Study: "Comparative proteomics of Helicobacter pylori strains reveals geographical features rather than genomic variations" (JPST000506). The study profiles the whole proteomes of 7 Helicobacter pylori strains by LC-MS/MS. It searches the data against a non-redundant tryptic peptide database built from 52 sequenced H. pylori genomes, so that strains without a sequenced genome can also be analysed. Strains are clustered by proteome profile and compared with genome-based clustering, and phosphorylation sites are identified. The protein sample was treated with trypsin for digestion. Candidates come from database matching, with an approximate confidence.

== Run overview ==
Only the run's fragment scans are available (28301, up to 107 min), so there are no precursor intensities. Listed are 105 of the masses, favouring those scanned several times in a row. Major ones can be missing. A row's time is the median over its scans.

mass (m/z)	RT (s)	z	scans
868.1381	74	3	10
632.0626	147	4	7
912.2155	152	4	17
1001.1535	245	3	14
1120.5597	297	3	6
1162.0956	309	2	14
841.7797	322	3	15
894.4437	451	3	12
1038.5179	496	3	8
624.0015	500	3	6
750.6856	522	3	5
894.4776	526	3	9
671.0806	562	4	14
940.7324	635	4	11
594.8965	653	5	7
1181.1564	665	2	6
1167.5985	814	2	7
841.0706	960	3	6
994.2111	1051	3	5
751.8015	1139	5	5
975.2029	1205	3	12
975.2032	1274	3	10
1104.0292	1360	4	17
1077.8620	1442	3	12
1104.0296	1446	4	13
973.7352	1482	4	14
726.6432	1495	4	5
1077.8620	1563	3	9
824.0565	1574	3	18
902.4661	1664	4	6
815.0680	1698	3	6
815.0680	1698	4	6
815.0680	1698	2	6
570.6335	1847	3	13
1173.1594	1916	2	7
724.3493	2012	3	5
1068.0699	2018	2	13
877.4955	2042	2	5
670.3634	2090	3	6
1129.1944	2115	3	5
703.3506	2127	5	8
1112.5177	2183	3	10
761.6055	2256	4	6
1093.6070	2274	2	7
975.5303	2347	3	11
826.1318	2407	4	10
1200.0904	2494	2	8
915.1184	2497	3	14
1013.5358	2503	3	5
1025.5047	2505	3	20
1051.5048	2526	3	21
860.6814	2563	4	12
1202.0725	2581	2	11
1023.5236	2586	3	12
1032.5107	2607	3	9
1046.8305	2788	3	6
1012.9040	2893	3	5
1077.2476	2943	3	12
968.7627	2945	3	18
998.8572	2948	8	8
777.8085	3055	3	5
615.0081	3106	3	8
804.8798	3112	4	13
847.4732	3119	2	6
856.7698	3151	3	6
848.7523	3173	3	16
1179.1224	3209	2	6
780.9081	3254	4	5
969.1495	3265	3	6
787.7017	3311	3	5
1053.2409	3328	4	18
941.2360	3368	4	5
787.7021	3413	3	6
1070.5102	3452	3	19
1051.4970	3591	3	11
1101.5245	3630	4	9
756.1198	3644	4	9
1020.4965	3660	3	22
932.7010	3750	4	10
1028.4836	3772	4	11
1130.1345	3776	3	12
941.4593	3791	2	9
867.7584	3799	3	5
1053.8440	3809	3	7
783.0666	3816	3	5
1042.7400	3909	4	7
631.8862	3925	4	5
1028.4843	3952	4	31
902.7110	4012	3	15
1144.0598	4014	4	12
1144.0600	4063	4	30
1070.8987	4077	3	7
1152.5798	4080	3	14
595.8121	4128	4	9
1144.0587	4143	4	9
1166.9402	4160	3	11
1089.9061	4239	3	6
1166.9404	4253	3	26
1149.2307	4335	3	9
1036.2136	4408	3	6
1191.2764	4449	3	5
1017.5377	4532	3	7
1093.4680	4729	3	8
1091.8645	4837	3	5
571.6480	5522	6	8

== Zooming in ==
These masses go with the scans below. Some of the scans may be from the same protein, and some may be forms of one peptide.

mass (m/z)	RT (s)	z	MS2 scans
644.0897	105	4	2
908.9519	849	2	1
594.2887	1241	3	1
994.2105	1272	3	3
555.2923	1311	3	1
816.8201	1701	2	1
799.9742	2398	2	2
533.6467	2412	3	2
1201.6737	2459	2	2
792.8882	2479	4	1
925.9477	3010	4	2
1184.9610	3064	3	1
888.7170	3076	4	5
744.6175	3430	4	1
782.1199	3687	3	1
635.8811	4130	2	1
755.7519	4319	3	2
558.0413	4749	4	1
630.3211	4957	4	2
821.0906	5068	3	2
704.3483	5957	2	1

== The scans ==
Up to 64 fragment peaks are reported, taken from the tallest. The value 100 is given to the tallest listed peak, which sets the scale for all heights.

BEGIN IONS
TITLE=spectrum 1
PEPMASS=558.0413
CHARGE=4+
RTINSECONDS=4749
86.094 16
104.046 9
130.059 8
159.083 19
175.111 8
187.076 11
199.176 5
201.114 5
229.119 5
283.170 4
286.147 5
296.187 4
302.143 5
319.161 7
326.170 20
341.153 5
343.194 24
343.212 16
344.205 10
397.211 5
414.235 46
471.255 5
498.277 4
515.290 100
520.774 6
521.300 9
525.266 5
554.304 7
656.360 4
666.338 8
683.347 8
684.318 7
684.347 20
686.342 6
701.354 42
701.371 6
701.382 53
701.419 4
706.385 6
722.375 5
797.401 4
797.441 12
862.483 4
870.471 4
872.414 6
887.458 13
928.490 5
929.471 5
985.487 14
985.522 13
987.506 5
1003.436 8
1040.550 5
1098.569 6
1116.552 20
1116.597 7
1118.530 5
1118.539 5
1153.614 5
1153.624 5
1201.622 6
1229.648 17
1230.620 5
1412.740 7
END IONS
Top candidate: LPSKEELMGMLLSVWTAPAR 99%
From: Large ribosomal subunit protein uL10 (rplJ, P56036)
Fragment ions:
  86.094 imm(L/I)
  343.212 y3
  515.290 y5
  656.360 a6
  666.338 b6-H2O
  684.347 b6
  701.371 y6
  797.441 b7
  887.458 y8
  928.490 b8
  985.487 b9
  1116.552 b10
  1229.648 b11
  1412.740 b13-NH3

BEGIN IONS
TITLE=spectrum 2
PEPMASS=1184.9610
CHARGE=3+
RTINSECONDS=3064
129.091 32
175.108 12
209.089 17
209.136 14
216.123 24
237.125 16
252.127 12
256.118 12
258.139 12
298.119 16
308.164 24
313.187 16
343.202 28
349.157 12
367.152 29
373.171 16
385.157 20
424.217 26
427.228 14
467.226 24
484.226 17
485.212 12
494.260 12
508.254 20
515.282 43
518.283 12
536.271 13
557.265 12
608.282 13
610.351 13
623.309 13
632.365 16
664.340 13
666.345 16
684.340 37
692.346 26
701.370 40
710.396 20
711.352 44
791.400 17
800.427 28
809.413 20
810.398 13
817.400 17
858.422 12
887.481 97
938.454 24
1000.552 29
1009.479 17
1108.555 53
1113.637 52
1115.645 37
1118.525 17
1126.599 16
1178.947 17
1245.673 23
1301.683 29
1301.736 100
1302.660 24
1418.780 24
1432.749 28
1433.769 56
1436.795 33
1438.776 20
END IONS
Top candidate: ESVSVAHVEAVSKLPSKEELMGMLLSVWTAPAR with an M+1 precursor 90%
From: Large ribosomal subunit protein uL10 (rplJ, P56036)
Fragment ions:
  313.187 internal-PSK
  343.202 y3
  684.340 y6-NH3
  692.346 b7-H2O
  701.370 y6
  791.400 b8-H2O
  800.427 y7
  809.413 b8
  887.481 y8
  938.454 b9
  1000.552 y9
  1009.479 b10
  1108.555 b11
  1113.637 y10
  1178.947 precursor-NH3^3
  1301.683 y12
  1418.780 b14-H2O
  1432.749 y13
  1436.795 b14

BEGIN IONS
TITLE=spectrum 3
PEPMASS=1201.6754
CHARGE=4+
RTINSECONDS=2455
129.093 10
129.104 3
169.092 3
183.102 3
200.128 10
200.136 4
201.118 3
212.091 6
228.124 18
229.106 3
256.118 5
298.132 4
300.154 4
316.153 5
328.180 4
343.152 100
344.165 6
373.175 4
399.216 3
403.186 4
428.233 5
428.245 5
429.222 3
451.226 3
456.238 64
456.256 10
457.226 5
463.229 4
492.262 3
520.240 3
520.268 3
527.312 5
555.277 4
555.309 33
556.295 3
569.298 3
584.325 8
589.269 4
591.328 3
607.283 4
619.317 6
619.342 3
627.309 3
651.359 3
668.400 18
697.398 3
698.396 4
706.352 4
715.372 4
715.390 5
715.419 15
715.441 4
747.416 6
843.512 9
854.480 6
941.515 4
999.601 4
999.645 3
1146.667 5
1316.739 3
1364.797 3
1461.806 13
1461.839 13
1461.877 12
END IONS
Top candidate: no peptide assigned

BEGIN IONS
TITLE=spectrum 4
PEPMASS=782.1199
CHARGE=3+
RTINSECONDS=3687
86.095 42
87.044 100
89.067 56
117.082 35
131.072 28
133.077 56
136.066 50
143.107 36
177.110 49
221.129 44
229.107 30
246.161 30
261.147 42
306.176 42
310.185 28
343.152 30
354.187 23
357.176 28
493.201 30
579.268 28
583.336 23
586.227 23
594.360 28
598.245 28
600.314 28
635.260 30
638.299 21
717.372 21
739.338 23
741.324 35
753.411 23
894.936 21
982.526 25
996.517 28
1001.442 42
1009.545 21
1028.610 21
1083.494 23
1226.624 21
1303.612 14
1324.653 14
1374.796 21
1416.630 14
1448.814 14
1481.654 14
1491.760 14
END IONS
Top candidate: unassigned

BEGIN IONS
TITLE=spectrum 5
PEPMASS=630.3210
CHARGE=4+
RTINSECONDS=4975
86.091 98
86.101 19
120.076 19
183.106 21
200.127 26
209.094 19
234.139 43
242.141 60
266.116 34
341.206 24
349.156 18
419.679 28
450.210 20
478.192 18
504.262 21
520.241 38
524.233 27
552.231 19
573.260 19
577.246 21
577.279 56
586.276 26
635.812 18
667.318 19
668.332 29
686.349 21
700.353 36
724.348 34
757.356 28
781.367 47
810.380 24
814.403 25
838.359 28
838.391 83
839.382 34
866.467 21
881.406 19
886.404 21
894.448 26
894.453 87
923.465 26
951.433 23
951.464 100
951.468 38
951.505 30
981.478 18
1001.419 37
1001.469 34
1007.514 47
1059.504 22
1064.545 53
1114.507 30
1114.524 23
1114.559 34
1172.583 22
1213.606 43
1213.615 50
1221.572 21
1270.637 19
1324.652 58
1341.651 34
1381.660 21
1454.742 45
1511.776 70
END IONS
Top candidate: AHPDVFNLLLQVLDEGH(+57.02)LTDSK 30%
From: Chaperone protein ClpB (clpB, P71404), if the peptide is right
Fragment ions:
  504.262 b9^2
  577.279 y10-H2O^2
  586.276 y10^2
  635.812 y11^2
  667.318 b6
  781.367 b7
  814.403 y7
  894.448 b8
  1007.514 b9
  1270.637 y11
  1381.660 y12-NH3
  1511.776 y13

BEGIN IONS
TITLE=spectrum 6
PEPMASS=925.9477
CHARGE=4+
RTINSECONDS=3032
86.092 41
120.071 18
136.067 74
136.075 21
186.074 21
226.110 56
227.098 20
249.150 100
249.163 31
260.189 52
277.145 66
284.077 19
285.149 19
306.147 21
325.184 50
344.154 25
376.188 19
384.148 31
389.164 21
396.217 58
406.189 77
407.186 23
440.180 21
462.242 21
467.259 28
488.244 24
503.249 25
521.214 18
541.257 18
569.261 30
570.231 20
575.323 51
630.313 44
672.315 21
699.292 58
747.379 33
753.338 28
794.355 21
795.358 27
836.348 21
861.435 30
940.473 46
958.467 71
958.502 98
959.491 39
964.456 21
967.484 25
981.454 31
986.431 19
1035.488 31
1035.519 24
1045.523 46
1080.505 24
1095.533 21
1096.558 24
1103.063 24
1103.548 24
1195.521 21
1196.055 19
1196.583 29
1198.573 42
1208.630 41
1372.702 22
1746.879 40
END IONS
Top candidate: YLEYPQVAAYLGQDGTNAVEFYLHPNGDISDLK 90%
From: Energy transducer TonB (HG562_03990, A0AAE7P672)
Fragment ions:
  136.075 imm(Y)
  249.163 a2
  306.147 internal-AAY
  344.154 internal-GTNA
  376.188 internal-VEF
  440.180 internal-EFY
  467.259 internal-PQVAA
  503.249 internal-LEYP
  569.261 b4
  747.379 y7
  861.435 y8
  940.473 y9-H2O
  958.467 y9
  1035.519 b9
  1045.523 y19^2
  1095.533 y10
  1198.573 b10
  1208.630 y11
  1746.879 y15

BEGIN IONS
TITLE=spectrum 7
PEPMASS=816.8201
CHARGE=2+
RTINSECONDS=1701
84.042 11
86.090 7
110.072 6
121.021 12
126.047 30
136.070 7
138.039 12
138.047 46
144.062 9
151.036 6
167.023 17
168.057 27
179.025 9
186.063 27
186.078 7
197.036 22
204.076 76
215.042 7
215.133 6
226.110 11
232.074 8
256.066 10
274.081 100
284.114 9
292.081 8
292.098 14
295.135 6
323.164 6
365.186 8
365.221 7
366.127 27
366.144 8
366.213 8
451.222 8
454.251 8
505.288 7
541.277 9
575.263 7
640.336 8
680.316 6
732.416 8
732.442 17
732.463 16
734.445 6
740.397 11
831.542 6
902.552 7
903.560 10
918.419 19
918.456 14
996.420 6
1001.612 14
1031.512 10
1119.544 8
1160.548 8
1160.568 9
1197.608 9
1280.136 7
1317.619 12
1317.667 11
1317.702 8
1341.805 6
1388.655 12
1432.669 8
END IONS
Top candidate: no confident match

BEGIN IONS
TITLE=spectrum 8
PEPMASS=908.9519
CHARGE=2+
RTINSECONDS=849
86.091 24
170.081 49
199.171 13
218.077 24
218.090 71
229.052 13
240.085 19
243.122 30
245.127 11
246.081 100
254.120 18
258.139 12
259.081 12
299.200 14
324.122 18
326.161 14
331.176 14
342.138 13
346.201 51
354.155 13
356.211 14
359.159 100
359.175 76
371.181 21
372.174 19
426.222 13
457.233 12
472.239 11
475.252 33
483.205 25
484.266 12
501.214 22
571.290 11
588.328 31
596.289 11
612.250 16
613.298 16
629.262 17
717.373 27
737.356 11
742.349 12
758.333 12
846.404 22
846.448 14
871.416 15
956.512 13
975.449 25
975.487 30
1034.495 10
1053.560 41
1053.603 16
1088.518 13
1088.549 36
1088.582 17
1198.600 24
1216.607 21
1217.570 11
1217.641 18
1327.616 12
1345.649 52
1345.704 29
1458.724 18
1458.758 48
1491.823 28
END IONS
Top candidate: NMILEQLEEELEAQK 99%
From: a variant or close relative of Ribonuclease Y (rny, O25455)
Fragment ions:
  331.176 a3
  359.175 b3
  372.174 internal-LEE
  457.233 y4-H2O
  475.252 y4
  501.214 internal-LEEE
  588.328 y5
  717.373 y6
  846.404 y7
  975.449 y8
  1088.549 y9
  1198.600 y10-H2O
  1216.607 y10
  1327.616 y11-H2O
  1345.649 y11
  1458.724 y12

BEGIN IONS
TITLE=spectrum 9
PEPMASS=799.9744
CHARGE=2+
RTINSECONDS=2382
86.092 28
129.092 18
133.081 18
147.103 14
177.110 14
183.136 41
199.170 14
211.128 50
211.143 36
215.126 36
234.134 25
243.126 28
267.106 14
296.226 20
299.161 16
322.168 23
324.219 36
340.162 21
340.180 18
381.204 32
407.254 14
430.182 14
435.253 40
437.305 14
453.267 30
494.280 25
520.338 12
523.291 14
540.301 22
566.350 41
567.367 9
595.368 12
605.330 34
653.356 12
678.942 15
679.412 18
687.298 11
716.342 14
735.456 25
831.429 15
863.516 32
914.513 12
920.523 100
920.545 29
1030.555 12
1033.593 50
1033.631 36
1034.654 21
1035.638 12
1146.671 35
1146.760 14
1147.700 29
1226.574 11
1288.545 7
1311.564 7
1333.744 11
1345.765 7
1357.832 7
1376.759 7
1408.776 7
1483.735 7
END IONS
Top candidate: ELPLILGQLQIFSK 90%
From: ABC transporter substrate-binding protein (EC547_04330, A0AB37UZZ7)
Fragment ions:
  322.168 b3-H2O
  340.180 b3
  381.204 y3
  435.253 b4-H2O
  437.305 internal-LPLI
  453.267 b4
  566.350 b5
  605.330 y5-NH3
  735.456 y13^2
  863.516 y7
  920.523 y8
  1033.593 y9
  1146.671 y10

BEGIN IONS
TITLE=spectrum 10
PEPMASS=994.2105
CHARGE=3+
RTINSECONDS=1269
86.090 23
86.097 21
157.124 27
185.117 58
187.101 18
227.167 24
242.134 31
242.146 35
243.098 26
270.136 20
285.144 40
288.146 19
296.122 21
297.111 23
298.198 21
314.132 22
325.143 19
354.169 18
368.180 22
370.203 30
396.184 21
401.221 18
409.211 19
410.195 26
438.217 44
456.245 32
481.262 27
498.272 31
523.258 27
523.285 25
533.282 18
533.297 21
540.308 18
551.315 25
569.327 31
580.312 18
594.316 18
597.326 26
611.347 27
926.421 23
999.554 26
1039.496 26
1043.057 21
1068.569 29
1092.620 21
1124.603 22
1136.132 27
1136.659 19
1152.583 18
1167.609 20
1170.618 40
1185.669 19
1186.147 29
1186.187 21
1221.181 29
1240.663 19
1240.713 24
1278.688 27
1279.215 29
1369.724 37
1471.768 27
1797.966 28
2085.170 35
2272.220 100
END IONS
Top candidate: none found

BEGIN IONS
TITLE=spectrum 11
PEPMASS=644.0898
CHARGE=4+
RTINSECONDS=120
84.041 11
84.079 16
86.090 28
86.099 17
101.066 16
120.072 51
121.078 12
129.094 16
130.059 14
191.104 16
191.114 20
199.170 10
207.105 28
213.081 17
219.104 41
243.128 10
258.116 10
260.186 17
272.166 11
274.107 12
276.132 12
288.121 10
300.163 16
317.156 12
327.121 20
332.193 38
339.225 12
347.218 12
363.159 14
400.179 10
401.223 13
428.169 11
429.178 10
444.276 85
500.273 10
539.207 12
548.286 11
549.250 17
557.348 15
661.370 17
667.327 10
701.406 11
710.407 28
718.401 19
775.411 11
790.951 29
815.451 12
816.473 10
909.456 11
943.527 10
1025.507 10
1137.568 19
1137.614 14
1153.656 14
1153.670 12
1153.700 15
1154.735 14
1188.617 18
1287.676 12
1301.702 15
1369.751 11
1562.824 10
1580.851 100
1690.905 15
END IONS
Top candidate: AFILWSFQPDNTPLKEEIPSIK 90%
From: Cyclic dehypoxanthine futalosine synthase (mqnC, A0AB74KMV3)
Fragment ions:
  84.079 imm(K-NH3)
  86.099 imm(L/I)
  191.114 a2
  332.193 b3
  444.276 y4
  710.407 internal-PLKEEI
  718.401 b6
  815.451 y7
  943.527 y8
  1153.670 y10
  1562.824 y14-H2O
  1580.851 y14
  1690.905 y15-H2O

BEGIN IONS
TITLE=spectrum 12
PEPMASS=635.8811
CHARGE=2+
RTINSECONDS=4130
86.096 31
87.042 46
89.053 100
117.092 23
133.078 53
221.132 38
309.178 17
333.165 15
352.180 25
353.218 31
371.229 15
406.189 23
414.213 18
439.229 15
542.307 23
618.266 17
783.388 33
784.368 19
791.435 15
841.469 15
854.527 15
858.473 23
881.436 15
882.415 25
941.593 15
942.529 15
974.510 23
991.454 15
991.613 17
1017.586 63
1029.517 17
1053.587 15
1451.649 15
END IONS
Top candidate: no reliable match

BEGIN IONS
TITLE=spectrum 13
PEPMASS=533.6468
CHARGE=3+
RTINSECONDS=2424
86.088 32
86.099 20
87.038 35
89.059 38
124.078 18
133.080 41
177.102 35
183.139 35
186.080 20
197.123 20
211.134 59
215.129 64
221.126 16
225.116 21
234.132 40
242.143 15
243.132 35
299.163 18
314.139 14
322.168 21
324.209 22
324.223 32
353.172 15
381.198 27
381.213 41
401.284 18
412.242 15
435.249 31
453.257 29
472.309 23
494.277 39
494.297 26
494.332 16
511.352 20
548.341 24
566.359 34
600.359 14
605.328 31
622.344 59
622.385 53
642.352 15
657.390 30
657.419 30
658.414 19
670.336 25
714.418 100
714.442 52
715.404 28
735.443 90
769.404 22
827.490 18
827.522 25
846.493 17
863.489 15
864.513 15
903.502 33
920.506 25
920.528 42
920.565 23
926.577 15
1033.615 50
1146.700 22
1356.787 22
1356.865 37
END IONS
Same neutral mass as scan 9, at another charge. The peaks in common include scan 9's b5, y3, y8 and y9.
Top candidate: ELPLILGQLQIFSK 99%
From: ABC transporter substrate-binding protein (EC547_04330, A0AB37UZZ7)
Fragment ions:
  86.099 imm(L/I)
  243.132 b2
  381.213 y3
  494.297 y4
  494.332 internal-PLILG
  548.341 b5-H2O
  566.359 b5
  605.328 y5-NH3
  622.344 y5
  735.443 y6
  846.493 b8-H2O
  863.489 y7
  864.513 b8
  903.502 y8-NH3
  920.528 y8
  1033.615 y9
  1146.700 y10

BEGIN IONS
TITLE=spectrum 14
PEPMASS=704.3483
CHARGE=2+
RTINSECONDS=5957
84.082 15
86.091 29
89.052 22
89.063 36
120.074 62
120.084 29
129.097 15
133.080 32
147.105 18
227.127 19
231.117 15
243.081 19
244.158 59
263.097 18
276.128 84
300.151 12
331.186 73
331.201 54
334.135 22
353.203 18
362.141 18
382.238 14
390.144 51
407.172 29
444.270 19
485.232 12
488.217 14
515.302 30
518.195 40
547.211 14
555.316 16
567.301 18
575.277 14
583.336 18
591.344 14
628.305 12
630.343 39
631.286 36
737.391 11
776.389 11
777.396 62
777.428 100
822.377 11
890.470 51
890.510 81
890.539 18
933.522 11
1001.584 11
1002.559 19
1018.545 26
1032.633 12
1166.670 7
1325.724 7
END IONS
Top candidate: C(+39.99)VFQIFDAISPK 70%
From: Glycosyltransferase family 25 protein (HGK51_03035, A0ABD7CCV5), if the peptide is right
Fragment ions:
  84.082 imm(K-NH3)
  120.084 imm(F)
  243.081 b2
  331.201 y3
  390.144 b3
  630.343 y6
  631.286 b5
  777.428 y7
  890.510 y8
  1018.545 y9

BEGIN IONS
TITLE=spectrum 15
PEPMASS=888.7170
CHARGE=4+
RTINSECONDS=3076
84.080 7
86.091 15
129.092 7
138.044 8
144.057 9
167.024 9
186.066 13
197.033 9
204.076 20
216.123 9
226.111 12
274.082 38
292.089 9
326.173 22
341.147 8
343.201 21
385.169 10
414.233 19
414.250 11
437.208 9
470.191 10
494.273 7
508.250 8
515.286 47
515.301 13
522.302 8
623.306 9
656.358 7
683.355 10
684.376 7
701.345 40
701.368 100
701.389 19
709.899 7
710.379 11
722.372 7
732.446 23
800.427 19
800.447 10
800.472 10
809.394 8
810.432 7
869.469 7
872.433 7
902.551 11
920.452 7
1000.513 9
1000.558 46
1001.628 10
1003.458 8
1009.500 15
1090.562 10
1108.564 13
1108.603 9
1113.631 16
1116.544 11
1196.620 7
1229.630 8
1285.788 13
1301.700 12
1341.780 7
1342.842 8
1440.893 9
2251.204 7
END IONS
Relative to scan 1, this peptide measures about 1322.70 Da heavier. Recurring here: scan 1's y5 and y6. Shifted by that mass: scan 1's b8 to 2251.204 (b21 here).
Top candidate: ESVSVAHVEAVSKLPSKEELMGMLLSVWTAPAR 90%
From: Large ribosomal subunit protein uL10 (rplJ, P56036)
Fragment ions:
  84.080 imm(K-NH3)
  385.169 b4-H2O
  414.250 y4
  515.286 y5
  683.355 y6-H2O
  701.368 y6
  709.899 b14-H2O^2
  710.379 b14-NH3^2
  800.447 y7
  869.469 y8-H2O
  920.452 b9-H2O
  1000.558 y9
  1009.500 b10
  1090.562 b11-H2O
  1108.564 b11
  1113.631 y10
  1301.700 y12
  2251.204 b21

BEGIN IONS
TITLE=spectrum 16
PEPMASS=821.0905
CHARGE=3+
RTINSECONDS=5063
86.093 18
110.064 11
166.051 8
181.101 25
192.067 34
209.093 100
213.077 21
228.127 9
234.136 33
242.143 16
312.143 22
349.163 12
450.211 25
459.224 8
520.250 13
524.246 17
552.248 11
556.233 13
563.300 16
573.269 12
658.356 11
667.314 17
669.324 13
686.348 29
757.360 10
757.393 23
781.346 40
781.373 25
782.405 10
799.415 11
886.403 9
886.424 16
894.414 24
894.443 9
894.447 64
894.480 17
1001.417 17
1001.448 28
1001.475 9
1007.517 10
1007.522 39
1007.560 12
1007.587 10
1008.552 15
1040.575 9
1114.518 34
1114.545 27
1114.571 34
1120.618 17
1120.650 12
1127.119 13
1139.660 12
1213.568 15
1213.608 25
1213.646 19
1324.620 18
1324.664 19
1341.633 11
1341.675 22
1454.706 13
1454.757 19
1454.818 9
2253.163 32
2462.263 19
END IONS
Top candidate: AHPDVFNLLLQVLDEGHLTDSK 99%
From: Chaperone protein ClpB (clpB, P71404)
Fragment ions:
  450.211 y4
  459.224 internal-PDVF
  520.250 b5
  563.300 y5
  573.269 internal-PDVFN
  667.314 b6
  686.348 internal-PDVFNL
  757.393 y7
  781.373 b7
  886.424 y8
  894.447 b8
  1001.448 y9
  1007.522 b9
  1114.545 y10
  1114.571 b20^2
  1120.618 b10
  1213.608 y11
  1324.620 y12-NH3
  1341.675 y12
  1454.757 y13
  2253.163 y20

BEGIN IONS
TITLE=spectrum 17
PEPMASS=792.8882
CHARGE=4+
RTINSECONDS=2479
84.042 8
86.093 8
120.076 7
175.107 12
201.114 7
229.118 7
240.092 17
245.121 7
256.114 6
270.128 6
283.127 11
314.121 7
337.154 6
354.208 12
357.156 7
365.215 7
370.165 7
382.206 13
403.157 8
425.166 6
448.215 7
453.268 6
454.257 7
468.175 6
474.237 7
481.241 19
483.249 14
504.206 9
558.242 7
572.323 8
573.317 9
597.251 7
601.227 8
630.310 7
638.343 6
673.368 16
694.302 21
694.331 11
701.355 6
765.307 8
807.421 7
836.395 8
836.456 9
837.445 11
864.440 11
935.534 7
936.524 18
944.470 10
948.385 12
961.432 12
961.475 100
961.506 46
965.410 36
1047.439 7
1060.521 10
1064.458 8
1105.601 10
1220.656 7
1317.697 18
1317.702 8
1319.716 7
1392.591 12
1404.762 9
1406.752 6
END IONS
Top candidate: YGTTEIEPALATSWDISLDGLVYTFHLR 60%
From: a variant or close relative of ABC transporter substrate-binding protein (HGK51_01530, A0ABD7CB08), if the peptide is right
Fragment ions:
  86.093 imm(L/I)
  572.323 y4
  673.368 y5
  836.456 y6
  961.506 y16^2
  1105.601 y9
  1220.656 y10

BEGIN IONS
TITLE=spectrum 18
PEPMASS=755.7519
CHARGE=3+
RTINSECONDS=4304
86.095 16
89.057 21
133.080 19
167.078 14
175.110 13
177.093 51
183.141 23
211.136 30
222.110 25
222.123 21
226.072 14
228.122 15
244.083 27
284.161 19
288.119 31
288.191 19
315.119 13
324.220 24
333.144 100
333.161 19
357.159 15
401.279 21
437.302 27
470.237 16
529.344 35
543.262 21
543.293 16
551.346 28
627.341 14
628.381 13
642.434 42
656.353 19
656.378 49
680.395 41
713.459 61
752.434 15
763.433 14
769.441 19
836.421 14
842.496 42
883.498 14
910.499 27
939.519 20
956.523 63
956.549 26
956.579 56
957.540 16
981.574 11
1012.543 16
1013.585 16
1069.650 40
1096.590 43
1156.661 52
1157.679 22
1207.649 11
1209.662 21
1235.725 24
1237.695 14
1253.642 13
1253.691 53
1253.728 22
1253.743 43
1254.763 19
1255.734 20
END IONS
Top candidate: (+57.02)-FQPILLNEPSINEALQILR 70%
From: Chaperone protein ClpB (clpB, P71404), if the peptide is right
Fragment ions:
  86.095 imm(L/I)
  333.161 b2
  529.344 y4
  543.293 b4
  628.381 a5
  642.434 y5
  656.378 b5
  680.395 internal-PILLNE
  713.459 y6
  752.434 b6-NH3
  842.496 y7
  883.498 b7
  939.519 y8-NH3
  956.549 y8
  1012.543 b8
  1069.650 y9
  1156.661 y10
  1235.725 y11-H2O
  1253.728 y11

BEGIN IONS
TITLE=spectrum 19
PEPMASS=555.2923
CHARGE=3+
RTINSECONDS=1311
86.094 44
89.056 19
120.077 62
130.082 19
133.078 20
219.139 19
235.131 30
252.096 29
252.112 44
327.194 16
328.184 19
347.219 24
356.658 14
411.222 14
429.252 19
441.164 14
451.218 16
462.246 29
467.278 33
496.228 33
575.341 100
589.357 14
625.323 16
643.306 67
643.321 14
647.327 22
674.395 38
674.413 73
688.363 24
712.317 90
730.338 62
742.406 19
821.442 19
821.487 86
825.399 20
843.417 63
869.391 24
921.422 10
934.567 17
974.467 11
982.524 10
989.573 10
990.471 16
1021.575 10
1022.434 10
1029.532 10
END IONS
Top candidate: HNPFFSLFVLDLSK 99%
From: Ribonuclease P protein component (rnpA, Q9ZJH0)
Fragment ions:
  86.094 imm(L/I)
  252.112 b2
  356.658 b6-H2O^2
  496.228 b4
  575.341 y5
  643.306 b5
  674.413 y6
  712.317 b6-H2O
  730.338 b6
  821.487 y7
  825.399 b7-H2O
  843.417 b7
  934.567 y8
  990.471 b8
  1021.575 y9

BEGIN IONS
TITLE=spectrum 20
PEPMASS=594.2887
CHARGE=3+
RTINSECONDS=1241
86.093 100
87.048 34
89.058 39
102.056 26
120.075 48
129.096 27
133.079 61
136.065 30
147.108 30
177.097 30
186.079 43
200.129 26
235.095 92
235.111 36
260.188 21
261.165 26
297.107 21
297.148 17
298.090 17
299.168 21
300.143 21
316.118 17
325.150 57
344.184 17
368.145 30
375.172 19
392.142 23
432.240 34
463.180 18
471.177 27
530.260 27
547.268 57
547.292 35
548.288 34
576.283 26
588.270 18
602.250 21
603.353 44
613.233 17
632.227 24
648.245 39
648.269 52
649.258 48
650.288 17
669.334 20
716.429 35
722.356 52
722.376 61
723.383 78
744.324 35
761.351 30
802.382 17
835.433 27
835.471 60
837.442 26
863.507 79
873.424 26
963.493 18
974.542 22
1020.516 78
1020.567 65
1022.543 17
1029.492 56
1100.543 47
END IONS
Top candidate: DFEANAIGQIGEEFLK 90%
From: Restriction endonuclease (RGC63_06625, A0AAW9KDU4)
Fragment ions:
  102.056 imm(E)
  235.111 a2
  392.142 b3
  463.180 b4
  648.269 b6
  722.376 y6
  744.324 b7-NH3
  761.351 b7
  835.471 y7
  1020.516 y9

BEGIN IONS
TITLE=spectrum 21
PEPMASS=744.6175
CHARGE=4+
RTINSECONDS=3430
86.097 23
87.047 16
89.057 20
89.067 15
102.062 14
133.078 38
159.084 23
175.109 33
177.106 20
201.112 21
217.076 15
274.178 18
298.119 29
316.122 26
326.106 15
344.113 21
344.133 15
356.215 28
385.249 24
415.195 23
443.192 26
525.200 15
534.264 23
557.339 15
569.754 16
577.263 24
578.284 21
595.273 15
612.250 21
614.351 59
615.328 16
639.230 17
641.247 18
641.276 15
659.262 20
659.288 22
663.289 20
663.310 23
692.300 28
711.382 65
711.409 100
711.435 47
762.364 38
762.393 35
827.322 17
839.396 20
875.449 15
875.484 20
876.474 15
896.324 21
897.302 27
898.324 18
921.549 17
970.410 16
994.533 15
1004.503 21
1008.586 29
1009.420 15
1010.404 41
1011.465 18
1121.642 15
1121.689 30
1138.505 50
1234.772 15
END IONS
Top candidate: C(+39.99)SIVDTWWQTETGGHIISPLPGATPIR 35%
From: Acetyl-coenzyme A synthetase (acsA, O25686), if the peptide is right
Fragment ions:
  86.097 imm(L/I)
  344.133 b3
  356.215 y7^2
  385.249 y3
  443.192 b4
  557.339 y5
  614.351 y6
  659.262 b6
  711.409 y7
  921.549 y9
  1008.586 y10
  1121.689 y11
  1234.772 y12

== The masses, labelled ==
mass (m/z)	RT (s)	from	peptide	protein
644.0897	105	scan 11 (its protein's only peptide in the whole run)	AFILWSFQPDNTPLKEEIPSIK	mqnC (rests on one peptide)
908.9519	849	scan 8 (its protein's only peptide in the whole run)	NMILEQLEEELEAQK	a variant or close relative of rny (rests on one peptide)
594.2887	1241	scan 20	DFEANAIGQIGEEFLK	Restriction endonuclease (A0AAW9KDU4)
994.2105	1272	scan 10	unknown	-
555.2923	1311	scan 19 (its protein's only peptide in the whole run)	HNPFFSLFVLDLSK	rnpA (rests on one peptide)
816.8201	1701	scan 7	unknown	-
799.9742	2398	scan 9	ELPLILGQLQIFSK	ABC transporter substrate-binding protein (A0AB37UZZ7)
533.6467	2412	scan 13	ELPLILGQLQIFSK	ABC transporter substrate-binding protein (A0AB37UZZ7)
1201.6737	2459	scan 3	unknown	-
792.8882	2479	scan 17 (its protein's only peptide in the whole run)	YGTTEIEPALATSWDISLDGLVYTFHLR (uncertain)	a variant or close relative of ABC transporter substrate-binding protein (A0ABD7CB08), if the peptide is right (rests on one peptide)
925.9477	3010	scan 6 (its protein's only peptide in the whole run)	YLEYPQVAAYLGQDGTNAVEFYLHPNGDISDLK	Energy transducer TonB (A0AAE7P672) (rests on one peptide)
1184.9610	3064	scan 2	ESVSVAHVEAVSKLPSKEELMGMLLSVWTAPAR with an M+1 precursor	rplJ
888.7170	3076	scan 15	ESVSVAHVEAVSKLPSKEELMGMLLSVWTAPAR	rplJ
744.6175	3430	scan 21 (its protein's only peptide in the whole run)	C(+39.99)SIVDTWWQTETGGHIISPLPGATPIR (only a guess)	acsA, if the peptide is right (rests on one peptide)
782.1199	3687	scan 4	unknown	-
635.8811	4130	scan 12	unknown	-
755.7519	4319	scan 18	(+57.02)-FQPILLNEPSINEALQILR (uncertain)	clpB, if the peptide is right
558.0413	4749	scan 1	LPSKEELMGMLLSVWTAPAR	rplJ
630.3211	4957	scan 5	AHPDVFNLLLQVLDEGH(+57.02)LTDSK (only a guess)	clpB, if the peptide is right
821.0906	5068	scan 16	AHPDVFNLLLQVLDEGHLTDSK	clpB
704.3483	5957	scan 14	C(+39.99)VFQIFDAISPK (uncertain)	Glycosyltransferase family 25 protein (A0ABD7CCV5), if the peptide is right

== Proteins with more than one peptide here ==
- Scans 1, 2 and 15: 2 peptides of Large ribosomal subunit protein uL10 (rplJ, P56036). These scans cover residues 116-148 of its 164 residues.